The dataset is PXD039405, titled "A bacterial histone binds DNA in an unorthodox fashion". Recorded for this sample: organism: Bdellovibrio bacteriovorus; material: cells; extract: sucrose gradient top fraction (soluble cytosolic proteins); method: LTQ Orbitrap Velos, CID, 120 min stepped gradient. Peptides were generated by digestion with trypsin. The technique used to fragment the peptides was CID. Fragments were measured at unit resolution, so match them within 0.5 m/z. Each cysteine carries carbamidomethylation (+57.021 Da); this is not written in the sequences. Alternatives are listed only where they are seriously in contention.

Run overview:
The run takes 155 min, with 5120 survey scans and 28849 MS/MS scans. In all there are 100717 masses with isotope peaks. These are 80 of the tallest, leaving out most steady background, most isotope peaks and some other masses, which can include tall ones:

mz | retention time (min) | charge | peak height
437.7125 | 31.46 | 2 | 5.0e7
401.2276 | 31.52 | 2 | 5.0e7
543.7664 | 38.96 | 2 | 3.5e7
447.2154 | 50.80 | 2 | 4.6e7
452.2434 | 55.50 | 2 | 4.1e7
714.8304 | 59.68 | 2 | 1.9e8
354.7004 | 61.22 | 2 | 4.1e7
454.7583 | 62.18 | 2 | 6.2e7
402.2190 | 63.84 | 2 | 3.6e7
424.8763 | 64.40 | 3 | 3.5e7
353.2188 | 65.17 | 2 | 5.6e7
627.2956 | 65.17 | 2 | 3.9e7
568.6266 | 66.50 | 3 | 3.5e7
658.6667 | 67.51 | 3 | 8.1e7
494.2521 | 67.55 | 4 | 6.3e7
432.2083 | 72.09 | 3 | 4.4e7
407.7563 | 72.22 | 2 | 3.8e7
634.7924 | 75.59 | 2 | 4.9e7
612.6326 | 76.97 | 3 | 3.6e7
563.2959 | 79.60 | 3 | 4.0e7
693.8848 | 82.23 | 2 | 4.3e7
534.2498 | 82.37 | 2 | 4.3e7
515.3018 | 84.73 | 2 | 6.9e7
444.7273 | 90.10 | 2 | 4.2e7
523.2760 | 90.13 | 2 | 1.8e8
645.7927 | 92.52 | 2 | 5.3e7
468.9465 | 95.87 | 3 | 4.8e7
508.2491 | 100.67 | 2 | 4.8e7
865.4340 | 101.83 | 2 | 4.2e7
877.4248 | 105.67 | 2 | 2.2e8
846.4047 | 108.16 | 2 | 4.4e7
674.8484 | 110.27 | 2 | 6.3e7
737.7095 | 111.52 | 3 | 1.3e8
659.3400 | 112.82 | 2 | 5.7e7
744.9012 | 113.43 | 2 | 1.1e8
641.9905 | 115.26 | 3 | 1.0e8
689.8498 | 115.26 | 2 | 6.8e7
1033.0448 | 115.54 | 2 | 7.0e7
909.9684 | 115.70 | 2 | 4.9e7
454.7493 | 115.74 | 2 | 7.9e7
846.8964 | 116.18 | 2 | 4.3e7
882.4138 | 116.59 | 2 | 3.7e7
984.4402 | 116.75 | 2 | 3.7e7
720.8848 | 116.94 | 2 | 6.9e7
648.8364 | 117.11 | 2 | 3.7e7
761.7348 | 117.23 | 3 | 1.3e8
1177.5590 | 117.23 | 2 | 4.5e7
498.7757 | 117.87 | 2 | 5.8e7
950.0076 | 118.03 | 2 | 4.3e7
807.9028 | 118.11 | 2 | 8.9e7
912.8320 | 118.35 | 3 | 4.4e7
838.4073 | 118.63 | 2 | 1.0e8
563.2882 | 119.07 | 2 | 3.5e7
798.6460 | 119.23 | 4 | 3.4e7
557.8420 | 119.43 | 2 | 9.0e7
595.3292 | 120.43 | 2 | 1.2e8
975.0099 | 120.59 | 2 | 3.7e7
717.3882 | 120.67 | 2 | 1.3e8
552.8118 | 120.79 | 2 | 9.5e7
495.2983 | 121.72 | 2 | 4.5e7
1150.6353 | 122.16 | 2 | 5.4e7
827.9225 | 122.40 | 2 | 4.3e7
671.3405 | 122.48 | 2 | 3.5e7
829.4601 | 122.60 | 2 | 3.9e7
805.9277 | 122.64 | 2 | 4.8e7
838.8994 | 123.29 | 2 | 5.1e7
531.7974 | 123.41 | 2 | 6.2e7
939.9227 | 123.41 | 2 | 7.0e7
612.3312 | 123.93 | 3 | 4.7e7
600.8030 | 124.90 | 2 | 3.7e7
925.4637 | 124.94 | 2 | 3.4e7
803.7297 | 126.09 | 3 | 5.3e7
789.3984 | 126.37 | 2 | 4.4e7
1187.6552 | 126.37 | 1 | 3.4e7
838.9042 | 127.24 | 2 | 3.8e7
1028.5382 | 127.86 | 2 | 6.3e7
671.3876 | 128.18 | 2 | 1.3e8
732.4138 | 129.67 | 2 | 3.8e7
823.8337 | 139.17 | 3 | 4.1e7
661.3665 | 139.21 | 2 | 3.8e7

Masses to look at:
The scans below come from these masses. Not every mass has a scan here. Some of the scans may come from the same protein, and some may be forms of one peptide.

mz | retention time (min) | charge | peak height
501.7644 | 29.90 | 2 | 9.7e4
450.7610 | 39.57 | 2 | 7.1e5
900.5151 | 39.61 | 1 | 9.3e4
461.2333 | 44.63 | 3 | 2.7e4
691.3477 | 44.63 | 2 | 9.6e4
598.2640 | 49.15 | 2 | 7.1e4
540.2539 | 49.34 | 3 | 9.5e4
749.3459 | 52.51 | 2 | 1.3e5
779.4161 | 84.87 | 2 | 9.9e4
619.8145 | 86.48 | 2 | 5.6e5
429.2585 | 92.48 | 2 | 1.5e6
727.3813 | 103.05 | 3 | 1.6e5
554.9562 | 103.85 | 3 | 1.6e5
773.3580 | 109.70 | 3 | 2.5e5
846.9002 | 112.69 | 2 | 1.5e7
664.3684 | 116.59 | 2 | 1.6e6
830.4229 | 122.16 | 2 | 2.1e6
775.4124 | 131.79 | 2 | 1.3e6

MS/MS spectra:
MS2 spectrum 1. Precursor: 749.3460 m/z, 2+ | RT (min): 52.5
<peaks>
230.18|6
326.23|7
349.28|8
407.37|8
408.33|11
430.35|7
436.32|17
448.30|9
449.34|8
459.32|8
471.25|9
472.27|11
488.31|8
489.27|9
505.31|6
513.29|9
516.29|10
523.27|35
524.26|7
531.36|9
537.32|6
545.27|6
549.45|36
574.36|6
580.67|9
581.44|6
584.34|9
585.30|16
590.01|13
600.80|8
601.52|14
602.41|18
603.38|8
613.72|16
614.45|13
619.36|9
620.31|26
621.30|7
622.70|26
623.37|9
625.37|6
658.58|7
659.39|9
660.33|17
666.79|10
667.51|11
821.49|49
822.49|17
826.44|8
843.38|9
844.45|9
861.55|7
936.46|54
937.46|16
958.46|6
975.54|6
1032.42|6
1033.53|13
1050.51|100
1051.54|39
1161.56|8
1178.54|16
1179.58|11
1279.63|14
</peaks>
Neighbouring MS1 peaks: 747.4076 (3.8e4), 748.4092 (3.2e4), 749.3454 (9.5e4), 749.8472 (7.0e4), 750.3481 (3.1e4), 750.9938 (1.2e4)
ID: FATQNDALNSSSDK
Assignment confidence: confident, 99%
Explained peaks: 349.28 (y3), 430.35 (b4-18), 436.32 (y4), 448.30 (b4), 505.31 (y5-18), 523.27 (y5), 524.26 (y5 isotope), 545.27 (b5-17), 590.01 (y11^2+), 619.36 (y6-18), 620.31 (y6-17), 621.30 (y6-17 isotope), 659.39 (b6-18), 660.33 (b6-17), 821.49 (y8), 822.49 (y8 isotope), 843.38 (b8-18), 861.55 (b8), 936.46 (y9), 937.46 (y9 isotope), 958.46 (b9-17), 975.54 (b9), 1032.42 (y10-18), 1050.51 (y10), 1051.54 (y10 isotope), 1161.56 (y11-17), 1178.54 (y11), 1179.58 (y11 isotope), 1279.63 (y12)

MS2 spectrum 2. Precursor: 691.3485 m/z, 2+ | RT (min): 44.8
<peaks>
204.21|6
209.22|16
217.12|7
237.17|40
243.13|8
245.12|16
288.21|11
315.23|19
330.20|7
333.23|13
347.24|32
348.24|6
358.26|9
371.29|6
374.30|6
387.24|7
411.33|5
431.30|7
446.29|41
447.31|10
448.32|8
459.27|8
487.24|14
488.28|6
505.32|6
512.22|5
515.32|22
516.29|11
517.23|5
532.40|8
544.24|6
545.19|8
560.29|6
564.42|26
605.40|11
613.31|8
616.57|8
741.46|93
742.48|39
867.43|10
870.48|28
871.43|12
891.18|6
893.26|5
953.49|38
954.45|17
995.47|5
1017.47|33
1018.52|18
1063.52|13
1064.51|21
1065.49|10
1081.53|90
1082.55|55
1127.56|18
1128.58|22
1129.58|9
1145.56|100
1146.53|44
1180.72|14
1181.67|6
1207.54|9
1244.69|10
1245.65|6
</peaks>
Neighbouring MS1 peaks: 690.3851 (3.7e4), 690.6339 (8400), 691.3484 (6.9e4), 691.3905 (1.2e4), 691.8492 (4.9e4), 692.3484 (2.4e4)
ID: HVQM[Oxidation]EPEQVLR
Assignment confidence: confident, 99%
Explained peaks: 209.22 (a2), 237.17 (b2), 288.21 (y2), 347.24 (b3-18), 371.29 (y6^2+), 387.24 (y3), 512.22 (b4), 515.32 (y4), 516.29 (y4 isotope), 564.42 (y9-18^2+), 613.31 (a5), 741.46 (y6), 742.48 (y6 isotope), 867.43 (b7), 870.48 (y7), 871.43 (y7 isotope), 995.47 (b8), 1017.47 (y8), 1018.52 (y8 isotope), 1127.56 (y9-18), 1128.58 (y9-17), 1129.58 (y9-17 isotope), 1145.56 (y9), 1146.53 (y9 isotope), 1207.54 (b10), 1244.69 (y10), 1245.65 (y10 isotope)

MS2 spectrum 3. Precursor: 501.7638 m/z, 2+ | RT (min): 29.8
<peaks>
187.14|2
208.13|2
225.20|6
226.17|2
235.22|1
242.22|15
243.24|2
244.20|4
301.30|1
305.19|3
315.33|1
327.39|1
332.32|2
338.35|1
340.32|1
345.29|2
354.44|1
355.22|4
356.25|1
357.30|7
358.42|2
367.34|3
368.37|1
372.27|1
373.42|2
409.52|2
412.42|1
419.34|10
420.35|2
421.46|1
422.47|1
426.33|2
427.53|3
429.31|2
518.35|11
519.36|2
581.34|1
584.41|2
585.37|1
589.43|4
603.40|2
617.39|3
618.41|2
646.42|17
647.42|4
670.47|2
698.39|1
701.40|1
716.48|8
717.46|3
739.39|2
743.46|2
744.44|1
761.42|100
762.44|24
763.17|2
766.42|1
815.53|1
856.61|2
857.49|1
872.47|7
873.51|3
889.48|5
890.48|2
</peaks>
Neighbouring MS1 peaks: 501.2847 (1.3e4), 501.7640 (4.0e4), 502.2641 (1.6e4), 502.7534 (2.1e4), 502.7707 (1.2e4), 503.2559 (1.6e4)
ID: IQDGAVNSAK
Assignment confidence: confident, 99%
Explained peaks: 225.20 (b2-17), 242.22 (b2), 305.19 (y3), 357.30 (b3), 358.42 (b3 isotope), 419.34 (y4), 420.35 (y4 isotope), 518.35 (y5), 519.36 (y5 isotope), 589.43 (y6), 646.42 (y7), 647.42 (y7 isotope), 670.47 (a7), 761.42 (y8), 762.44 (y8 isotope), 872.47 (y9-17), 873.51 (y9-17 isotope), 889.48 (y9), 890.48 (y9 isotope)

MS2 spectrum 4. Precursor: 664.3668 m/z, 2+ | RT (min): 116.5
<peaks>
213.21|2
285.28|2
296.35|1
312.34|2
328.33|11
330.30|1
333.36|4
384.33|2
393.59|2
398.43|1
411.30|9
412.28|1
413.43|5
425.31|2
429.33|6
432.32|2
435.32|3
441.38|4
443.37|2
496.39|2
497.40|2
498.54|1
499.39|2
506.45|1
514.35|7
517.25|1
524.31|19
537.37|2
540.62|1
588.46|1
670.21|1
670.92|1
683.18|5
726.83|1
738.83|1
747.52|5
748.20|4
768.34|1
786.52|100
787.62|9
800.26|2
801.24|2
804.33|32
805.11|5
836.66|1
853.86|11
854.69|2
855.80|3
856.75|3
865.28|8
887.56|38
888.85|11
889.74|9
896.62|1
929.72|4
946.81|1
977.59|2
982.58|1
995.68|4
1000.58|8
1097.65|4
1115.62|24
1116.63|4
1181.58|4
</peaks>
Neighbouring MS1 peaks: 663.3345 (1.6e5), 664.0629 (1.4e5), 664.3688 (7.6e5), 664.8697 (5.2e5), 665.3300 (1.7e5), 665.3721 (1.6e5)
ID: VLDLTPEQVWK
Assignment confidence: confident, 99%
Explained peaks: 213.21 (b2), 328.33 (b3), 333.36 (y2), 413.43 (a4), 435.32 (y7-18^2+), 441.38 (b4), 514.35 (a5), 524.31 (b5-18), 786.52 (y6), 787.62 (y6 isotope), 887.56 (y7), 995.68 (b9), 1000.58 (y8), 1097.65 (y9-18), 1115.62 (y9), 1116.63 (y9 isotope), 1181.58 (b10)

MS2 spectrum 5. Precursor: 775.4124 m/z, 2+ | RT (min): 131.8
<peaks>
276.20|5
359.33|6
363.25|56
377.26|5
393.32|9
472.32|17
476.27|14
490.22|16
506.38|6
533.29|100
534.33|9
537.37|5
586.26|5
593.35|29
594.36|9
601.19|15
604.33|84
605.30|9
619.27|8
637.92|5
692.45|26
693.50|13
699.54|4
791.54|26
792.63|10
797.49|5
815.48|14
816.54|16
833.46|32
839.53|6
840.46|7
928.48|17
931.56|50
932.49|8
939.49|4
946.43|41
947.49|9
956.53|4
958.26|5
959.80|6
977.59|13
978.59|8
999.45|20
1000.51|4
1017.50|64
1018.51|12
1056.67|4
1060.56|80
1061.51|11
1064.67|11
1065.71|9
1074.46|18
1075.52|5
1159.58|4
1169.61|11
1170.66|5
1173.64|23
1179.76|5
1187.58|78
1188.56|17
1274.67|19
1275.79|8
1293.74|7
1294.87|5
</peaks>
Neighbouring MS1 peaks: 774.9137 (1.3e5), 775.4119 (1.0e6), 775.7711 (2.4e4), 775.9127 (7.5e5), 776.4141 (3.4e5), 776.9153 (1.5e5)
ID: GAFTLEDVIAGISEK
Assignment confidence: confident, 99%
Explained peaks: 363.25 (y3), 377.26 (b4), 472.32 (b5-18), 476.27 (y4), 490.22 (b5), 533.29 (y5), 534.33 (y5 isotope), 586.26 (y6-18), 601.19 (b6-18), 604.33 (y6), 605.30 (y6 isotope), 619.27 (b6), 637.92 (y12^2+), 699.54 (y7-18), 815.48 (b8-18), 816.54 (y8), 833.46 (b8), 928.48 (b9-18), 931.56 (y9), 932.49 (y9 isotope), 946.43 (b9), 947.49 (b9 isotope), 999.45 (b10-18), 1017.50 (b10), 1018.51 (b10 isotope), 1056.67 (b11-18), 1060.56 (y10), 1061.51 (y10 isotope), 1074.46 (b11), 1075.52 (b11 isotope), 1159.58 (a12), 1169.61 (b12-18), 1170.66 (b12-18 isotope), 1173.64 (y11), 1187.58 (b12), 1188.56 (b12 isotope), 1274.67 (y12 or b13)

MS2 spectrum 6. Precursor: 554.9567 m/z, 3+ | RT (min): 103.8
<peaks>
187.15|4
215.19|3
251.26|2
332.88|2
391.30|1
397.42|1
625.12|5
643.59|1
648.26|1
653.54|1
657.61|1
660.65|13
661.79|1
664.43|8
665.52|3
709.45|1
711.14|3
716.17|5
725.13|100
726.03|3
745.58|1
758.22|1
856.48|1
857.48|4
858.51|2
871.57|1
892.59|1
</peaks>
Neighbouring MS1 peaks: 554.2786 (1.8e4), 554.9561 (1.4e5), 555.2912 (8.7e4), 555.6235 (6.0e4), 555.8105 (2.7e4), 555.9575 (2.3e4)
ID: TIEAEVDLKPGGMFR
Assignment confidence: confident, 99%
Explained peaks: 187.15 (a2), 215.19 (b2), 332.88 (y6^2+), 625.12 (y11^2+), 660.65 (y12^2+), 664.43 (y6), 665.52 (y6 isotope), 725.13 (y13^2+)

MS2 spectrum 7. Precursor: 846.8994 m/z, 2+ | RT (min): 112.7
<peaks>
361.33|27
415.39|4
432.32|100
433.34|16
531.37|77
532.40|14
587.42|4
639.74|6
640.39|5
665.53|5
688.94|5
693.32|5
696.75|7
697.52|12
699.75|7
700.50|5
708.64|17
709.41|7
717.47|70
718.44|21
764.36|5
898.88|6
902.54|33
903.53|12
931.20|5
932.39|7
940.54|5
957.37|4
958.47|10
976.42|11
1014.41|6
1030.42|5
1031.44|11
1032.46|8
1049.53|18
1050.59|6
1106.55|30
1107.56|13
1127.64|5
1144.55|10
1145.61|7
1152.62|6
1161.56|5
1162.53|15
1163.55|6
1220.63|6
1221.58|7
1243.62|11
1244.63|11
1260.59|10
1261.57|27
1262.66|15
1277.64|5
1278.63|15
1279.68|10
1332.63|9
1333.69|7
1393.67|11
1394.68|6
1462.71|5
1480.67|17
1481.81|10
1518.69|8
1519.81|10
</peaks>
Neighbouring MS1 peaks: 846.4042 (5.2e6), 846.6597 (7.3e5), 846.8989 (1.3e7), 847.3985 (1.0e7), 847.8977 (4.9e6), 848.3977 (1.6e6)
ID: no peptide assigned

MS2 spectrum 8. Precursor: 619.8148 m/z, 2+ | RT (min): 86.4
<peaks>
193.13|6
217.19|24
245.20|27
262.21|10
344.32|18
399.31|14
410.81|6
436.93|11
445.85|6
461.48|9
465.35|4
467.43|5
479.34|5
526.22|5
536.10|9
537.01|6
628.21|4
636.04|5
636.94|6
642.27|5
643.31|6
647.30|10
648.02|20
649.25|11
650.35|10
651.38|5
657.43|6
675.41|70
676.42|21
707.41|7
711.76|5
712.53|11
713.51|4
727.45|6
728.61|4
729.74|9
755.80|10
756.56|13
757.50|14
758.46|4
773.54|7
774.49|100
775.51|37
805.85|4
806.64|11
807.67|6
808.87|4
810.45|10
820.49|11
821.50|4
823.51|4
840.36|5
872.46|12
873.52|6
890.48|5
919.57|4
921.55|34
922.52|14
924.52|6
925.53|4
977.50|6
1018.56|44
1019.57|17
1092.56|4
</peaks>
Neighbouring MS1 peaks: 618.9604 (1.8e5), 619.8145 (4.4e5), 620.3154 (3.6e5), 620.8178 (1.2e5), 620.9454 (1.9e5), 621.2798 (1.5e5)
ID: GYPFVYLHDK
Assignment confidence: confident, 99%
Explained peaks: 193.13 (a2), 245.20 (y2-17), 262.21 (y2), 399.31 (y3), 461.48 (y7^2+), 465.35 (b4), 657.43 (y5-18), 675.41 (y5), 676.42 (y5 isotope), 727.45 (b6), 757.50 (y6-17), 758.46 (y6-17 isotope), 774.49 (y6), 775.51 (y6 isotope), 840.36 (b7), 921.55 (y7), 922.52 (y7 isotope), 977.50 (b8), 1018.56 (y8), 1019.57 (y8 isotope), 1092.56 (b9)

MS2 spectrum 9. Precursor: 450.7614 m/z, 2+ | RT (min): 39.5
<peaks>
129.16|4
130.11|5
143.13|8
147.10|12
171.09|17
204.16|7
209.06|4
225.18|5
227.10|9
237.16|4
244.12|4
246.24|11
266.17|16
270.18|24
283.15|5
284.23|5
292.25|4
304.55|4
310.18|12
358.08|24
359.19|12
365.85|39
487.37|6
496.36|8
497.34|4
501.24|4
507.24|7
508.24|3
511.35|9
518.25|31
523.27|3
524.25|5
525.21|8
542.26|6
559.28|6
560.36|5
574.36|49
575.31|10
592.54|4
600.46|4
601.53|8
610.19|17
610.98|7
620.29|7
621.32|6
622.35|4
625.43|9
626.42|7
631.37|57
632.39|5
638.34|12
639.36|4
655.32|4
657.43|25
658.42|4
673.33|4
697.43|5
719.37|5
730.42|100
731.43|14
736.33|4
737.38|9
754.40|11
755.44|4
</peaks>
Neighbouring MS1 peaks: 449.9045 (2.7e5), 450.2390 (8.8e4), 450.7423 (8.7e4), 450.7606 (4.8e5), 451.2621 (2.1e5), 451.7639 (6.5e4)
ID: AVVLQGEGK
Assignment confidence: confident, 98%
Explained peaks: 129.16 (y1-18), 130.11 (y1-17), 143.13 (a2), 147.10 (y1), 171.09 (b2), 204.16 (y2), 270.18 (b3), 365.85 (y7^2+), 501.24 (y5-17), 511.35 (b5), 518.25 (y5), 631.37 (y6), 632.39 (y6 isotope), 697.43 (b7), 730.42 (y7), 731.43 (y7 isotope), 736.33 (b8-18), 737.38 (b8-17), 754.40 (b8), 755.44 (b8 isotope)

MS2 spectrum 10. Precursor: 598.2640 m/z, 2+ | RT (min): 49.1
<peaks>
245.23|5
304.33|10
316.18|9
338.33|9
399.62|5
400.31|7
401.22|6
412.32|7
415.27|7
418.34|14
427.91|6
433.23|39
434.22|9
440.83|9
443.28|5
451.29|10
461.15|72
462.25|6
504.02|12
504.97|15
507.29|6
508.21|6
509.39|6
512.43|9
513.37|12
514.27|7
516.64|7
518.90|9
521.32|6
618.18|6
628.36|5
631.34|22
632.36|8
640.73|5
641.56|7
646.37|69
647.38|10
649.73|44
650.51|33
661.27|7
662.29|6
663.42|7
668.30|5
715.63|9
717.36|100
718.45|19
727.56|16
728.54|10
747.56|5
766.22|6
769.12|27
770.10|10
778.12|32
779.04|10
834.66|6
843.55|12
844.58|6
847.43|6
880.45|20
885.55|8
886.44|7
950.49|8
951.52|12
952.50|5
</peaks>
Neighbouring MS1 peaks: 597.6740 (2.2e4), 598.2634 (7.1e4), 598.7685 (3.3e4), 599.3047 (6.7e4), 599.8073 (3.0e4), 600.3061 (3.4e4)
ID: EDAYAVNERE
Assignment confidence: confident, 99%
Explained peaks: 245.23 (b2), 304.33 (y2), 316.18 (b3), 415.27 (y3-18), 433.23 (y3), 434.22 (y3 isotope), 440.83 (y7^2+), 451.29 (a4), 461.15 (b4-18), 462.25 (b4-18 isotope), 628.36 (y5-18), 631.34 (b6-18), 632.36 (b6-18 isotope), 646.37 (y5), 647.38 (y5 isotope), 717.36 (y6), 718.45 (y6 isotope), 880.45 (y7), 951.52 (y8), 952.50 (y8 isotope)

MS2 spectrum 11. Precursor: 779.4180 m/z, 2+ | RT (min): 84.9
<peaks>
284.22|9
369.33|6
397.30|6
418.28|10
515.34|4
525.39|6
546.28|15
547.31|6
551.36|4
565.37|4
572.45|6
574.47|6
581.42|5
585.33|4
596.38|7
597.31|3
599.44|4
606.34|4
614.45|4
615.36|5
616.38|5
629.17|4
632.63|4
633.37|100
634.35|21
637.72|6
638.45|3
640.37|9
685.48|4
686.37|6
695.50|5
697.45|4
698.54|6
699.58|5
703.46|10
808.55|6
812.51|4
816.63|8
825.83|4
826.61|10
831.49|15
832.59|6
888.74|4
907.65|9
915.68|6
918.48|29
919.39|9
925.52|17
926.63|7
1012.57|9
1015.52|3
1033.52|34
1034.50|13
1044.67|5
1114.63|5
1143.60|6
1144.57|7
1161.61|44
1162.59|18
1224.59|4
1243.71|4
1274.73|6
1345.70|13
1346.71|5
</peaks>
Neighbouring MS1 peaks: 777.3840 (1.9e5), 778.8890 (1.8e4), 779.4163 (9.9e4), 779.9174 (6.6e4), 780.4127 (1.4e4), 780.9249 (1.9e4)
ID: LVAIQDSVVSQQDR
Assignment confidence: confident, 99%
Explained peaks: 284.22 (b3), 369.33 (a4), 397.30 (b4), 418.28 (y3), 525.39 (b5), 546.28 (y4), 547.31 (y4 isotope), 581.42 (y10^2+), 615.36 (y5-18), 633.37 (y5), 634.35 (y5 isotope), 640.37 (b6), 808.55 (b8-18), 826.61 (b8), 831.49 (y7), 832.59 (y7 isotope), 907.65 (b9-18), 918.48 (y8), 919.39 (y8 isotope), 925.52 (b9), 926.63 (b9 isotope), 1012.57 (b10), 1015.52 (y9-18), 1033.52 (y9), 1034.50 (y9 isotope), 1143.60 (y10-18), 1144.57 (y10-17), 1161.61 (y10), 1162.59 (y10 isotope), 1274.73 (y11), 1345.70 (y12), 1346.71 (y12 isotope)

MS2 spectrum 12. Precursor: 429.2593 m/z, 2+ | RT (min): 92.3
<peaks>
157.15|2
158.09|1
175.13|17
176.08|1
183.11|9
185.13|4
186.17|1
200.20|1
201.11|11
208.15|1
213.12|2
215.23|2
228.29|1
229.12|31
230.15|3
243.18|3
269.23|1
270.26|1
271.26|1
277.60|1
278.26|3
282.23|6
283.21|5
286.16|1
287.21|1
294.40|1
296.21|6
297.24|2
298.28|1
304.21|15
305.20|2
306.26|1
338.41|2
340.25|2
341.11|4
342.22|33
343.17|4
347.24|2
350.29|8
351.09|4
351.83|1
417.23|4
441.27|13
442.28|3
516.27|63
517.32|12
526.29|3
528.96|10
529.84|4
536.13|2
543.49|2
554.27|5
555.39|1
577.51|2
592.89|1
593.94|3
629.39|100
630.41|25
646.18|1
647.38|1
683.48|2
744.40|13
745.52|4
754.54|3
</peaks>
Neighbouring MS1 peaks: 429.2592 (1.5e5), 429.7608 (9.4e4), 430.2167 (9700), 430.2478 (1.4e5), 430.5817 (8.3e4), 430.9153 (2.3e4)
ID: LDLVLER
Assignment confidence: confident, 99%
Explained peaks: 157.15 (y1-18), 175.13 (y1), 201.11 (a2), 229.12 (b2), 304.21 (y2), 342.22 (b3), 417.23 (y3), 441.27 (b4), 442.28 (b4 isotope), 516.27 (y4), 517.32 (y4 isotope), 554.27 (b5), 555.39 (b5 isotope), 629.39 (y5), 630.41 (y5 isotope), 683.48 (b6), 744.40 (y6), 745.52 (y6 isotope)

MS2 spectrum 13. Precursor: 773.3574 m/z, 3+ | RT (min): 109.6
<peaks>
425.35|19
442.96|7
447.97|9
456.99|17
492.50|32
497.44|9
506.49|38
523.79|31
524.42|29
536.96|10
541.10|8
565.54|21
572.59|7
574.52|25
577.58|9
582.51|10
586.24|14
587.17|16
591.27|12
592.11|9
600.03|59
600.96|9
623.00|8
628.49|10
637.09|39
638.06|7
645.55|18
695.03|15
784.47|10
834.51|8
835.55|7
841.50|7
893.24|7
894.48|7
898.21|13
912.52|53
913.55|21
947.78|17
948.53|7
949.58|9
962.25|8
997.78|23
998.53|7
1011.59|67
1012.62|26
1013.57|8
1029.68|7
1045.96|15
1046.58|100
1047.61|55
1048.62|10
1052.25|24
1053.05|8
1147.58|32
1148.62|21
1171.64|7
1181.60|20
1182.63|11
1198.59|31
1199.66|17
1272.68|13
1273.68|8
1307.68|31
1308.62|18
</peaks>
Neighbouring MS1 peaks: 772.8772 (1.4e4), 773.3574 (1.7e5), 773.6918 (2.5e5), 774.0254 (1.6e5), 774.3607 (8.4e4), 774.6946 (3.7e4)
ID: SQAAAHAFGAVCTPDYFVYDK
Assignment confidence: confident, 99%
Explained peaks: 425.35 (y3), 447.97 (b10-18^2+), 456.99 (b10^2+), 497.44 (b11-18^2+), 506.49 (b11^2+), 523.79 (y8^2+), 524.42 (y4), 574.52 (y9^2+), 577.58 (b12-18^2+), 586.24 (b12^2+), 637.09 (b13^2+), 645.55 (y10-18^2+), 695.03 (y11-18^2+), 784.47 (b8), 834.51 (y6), 894.48 (b10-18), 898.21 (b17^2+), 912.52 (b10), 913.55 (b10 isotope), 947.78 (b18^2+), 949.58 (y7), 1011.59 (b11), 1012.62 (b11 isotope), 1046.58 (y8), 1047.61 (y8 isotope), 1052.25 (y19^2+), 1147.58 (y9), 1148.62 (y9 isotope), 1171.64 (b12), 1272.68 (b13), 1273.68 (b13 isotope), 1307.68 (y10), 1308.62 (y10 isotope)

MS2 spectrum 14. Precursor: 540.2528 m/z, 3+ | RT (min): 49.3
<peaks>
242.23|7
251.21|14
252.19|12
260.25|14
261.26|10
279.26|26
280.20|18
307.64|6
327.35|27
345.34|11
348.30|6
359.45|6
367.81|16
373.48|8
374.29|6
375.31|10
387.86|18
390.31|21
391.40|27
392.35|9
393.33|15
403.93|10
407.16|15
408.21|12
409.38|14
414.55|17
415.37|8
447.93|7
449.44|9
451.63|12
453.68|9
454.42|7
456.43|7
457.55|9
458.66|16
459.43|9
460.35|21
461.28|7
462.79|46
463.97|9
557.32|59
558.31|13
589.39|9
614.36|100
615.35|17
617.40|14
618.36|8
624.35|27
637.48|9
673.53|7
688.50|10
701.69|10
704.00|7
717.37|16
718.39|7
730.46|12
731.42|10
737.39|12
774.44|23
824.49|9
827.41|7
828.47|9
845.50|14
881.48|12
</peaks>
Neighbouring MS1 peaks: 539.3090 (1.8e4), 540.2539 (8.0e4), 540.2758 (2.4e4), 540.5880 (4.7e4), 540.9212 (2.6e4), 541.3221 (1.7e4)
ID: VLHGYM[Oxidation]QCGPDAVR
Assignment confidence: confident, 99%
Explained peaks: 307.64 (y6^2+), 345.34 (y3), 359.45 (b6^2+), 387.86 (y7^2+), 407.16 (b4), 460.35 (y4), 461.28 (y4 isotope), 557.32 (y5), 558.31 (y5 isotope), 614.36 (y6), 615.35 (y6 isotope), 673.53 (b12^2+), 704.00 (y12^2+), 717.37 (b6), 718.39 (b6 isotope), 774.44 (y7), 827.41 (b7-18), 845.50 (b7)

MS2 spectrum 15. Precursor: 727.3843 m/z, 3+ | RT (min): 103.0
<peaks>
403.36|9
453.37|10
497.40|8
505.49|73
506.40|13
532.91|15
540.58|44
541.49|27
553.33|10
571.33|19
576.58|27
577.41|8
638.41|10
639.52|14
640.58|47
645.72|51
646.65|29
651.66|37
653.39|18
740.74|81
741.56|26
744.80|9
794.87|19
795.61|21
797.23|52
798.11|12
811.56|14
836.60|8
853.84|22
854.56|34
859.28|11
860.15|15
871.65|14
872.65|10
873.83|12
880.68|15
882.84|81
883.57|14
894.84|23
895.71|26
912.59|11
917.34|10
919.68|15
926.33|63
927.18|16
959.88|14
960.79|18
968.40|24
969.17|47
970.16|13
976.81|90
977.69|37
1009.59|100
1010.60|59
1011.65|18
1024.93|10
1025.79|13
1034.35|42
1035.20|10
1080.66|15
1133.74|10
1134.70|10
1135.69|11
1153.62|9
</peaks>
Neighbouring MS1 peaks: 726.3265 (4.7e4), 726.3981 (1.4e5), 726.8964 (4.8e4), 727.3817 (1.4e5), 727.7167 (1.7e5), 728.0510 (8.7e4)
ID: IDTSGNLGLGTAAPTSALHVER
Assignment confidence: confident, 99%
Explained peaks: 403.36 (y3), 505.49 (y9^2+), 571.33 (b6-17), 576.58 (y11^2+), 651.66 (y20^3+), 653.39 (y5), 740.74 (y15^2+), 797.23 (y16^2+), 811.56 (y7), 882.84 (y18^2+), 912.59 (y8), 926.33 (y19^2+), 976.81 (y20^2+), 1009.59 (y9), 1010.60 (y9 isotope), 1034.35 (y21^2+), 1080.66 (y10)

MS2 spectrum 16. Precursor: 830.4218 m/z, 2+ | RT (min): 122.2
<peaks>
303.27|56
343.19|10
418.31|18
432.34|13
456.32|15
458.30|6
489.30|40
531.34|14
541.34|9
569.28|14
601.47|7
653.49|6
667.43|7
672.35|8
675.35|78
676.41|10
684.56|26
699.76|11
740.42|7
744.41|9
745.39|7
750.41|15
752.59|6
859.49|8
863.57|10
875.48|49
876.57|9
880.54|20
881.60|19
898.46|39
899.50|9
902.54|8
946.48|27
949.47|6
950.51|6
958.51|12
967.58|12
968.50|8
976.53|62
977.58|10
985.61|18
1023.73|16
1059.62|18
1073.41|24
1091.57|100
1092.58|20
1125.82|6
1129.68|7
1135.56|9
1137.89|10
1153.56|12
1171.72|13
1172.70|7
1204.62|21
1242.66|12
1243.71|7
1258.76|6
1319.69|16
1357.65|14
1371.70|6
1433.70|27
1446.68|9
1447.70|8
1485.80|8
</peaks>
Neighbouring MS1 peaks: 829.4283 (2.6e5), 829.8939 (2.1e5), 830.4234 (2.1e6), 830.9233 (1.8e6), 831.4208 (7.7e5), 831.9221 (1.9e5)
ID: LLNDLDTLSWADQR
Assignment confidence: confident, 99%
Explained peaks: 303.27 (y2), 418.31 (y3), 456.32 (b4), 489.30 (y4), 541.34 (a5), 569.28 (b5), 667.43 (b6-17), 675.35 (y5), 676.41 (y5 isotope), 744.41 (y6-18), 875.48 (y7), 876.57 (y7 isotope), 880.54 (b8-18), 898.46 (b8), 899.50 (b8 isotope), 958.51 (y8-18), 967.58 (b9-18), 976.53 (y8), 977.58 (y8 isotope), 985.61 (b9), 1091.57 (y9), 1092.58 (y9 isotope), 1153.56 (b10-18), 1171.72 (b10), 1172.70 (b10 isotope), 1204.62 (y10), 1242.66 (b11), 1243.71 (b11 isotope), 1319.69 (y11), 1357.65 (b12), 1433.70 (y12), 1485.80 (b13)

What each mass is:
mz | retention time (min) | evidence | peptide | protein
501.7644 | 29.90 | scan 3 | IQDGAVNSAK | Cell wall surface anchor family protein (Q6ML84)
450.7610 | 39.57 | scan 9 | AVVLQGEGK | Enoyl-CoA hydratase/isomerase family protein (Q6MHG6)
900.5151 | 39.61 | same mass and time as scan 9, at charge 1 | AVVLQGEGK | Enoyl-CoA hydratase/isomerase family protein (Q6MHG6)
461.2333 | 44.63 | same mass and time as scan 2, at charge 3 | HVQM[Oxidation]EPEQVLR | Tetrapyrrole methylase family protein/MazG family protein (Q6MMY5)
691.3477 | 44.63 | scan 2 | HVQM[Oxidation]EPEQVLR | Tetrapyrrole methylase family protein/MazG family protein (Q6MMY5)
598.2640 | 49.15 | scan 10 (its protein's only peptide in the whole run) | EDAYAVNERE | tatC (rests on one peptide)
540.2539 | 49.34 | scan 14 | VLHGYM[Oxidation]QCGPDAVR | Enoyl-CoA hydratase/isomerase family protein (Q6MHG6)
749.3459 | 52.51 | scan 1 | FATQNDALNSSSDK | Cell wall surface anchor family protein (Q6ML84)
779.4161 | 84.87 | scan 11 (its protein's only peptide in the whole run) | LVAIQDSVVSQQDR | Uncharacterized protein (Q6MHN9) (rests on one peptide)
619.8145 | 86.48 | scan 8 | GYPFVYLHDK | Thioredoxin domain-containing protein (Q6MJL1)
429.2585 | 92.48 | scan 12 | LDLVLER | Activator of Hsp90 ATPase homologue 1/2-like C-terminal domain-containing protein (Q6MH84)
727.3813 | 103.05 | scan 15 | IDTSGNLGLGTAAPTSALHVER | Cell wall surface anchor family protein (Q6ML84)
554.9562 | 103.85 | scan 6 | TIEAEVDLKPGGMFR | Activator of Hsp90 ATPase homologue 1/2-like C-terminal domain-containing protein (Q6MH84)
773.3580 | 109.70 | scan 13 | SQAAAHAFGAVCTPDYFVYDK | Thioredoxin domain-containing protein (Q6MJL1)
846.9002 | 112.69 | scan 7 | unassigned | -
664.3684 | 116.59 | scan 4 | VLDLTPEQVWK | Activator of Hsp90 ATPase homologue 1/2-like C-terminal domain-containing protein (Q6MH84)
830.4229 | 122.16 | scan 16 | LLNDLDTLSWADQR | Enoyl-CoA hydratase/isomerase family protein (Q6MHG6)
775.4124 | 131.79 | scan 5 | GAFTLEDVIAGISEK | Tetrapyrrole methylase family protein/MazG family protein (Q6MMY5)

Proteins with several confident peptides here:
- Scans 1, 3 and 15: 3 peptides of Cell wall surface anchor family protein (Bd2133, Q6ML84). These scans cover residues 303-312, 679-700 and 849-862 of its 1031 residues.
- Scans 2 and 5: 2 peptides of Tetrapyrrole methylase family protein/MazG family protein (Bd1485, Q6MMY5). These scans cover residues 110-124 and 238-248 of its 294 residues.
- Scans 4, 6 and 12: 3 peptides of Activator of Hsp90 ATPase homologue 1/2-like C-terminal domain-containing protein (Bd3671, Q6MH84). These scans cover residues 7-24 and 43-57 of its 160 residues.
- Scans 8 and 13: 2 peptides of Thioredoxin domain-containing protein (Bd2764, Q6MJL1). These scans cover residues 100-130 of its 183 residues.
- Scans 9, 14 and 16: 3 peptides of Enoyl-CoA hydratase/isomerase family protein (Bd3579, Q6MHG6). These scans cover residues 49-57, 194-207 and 212-225 of its 259 residues.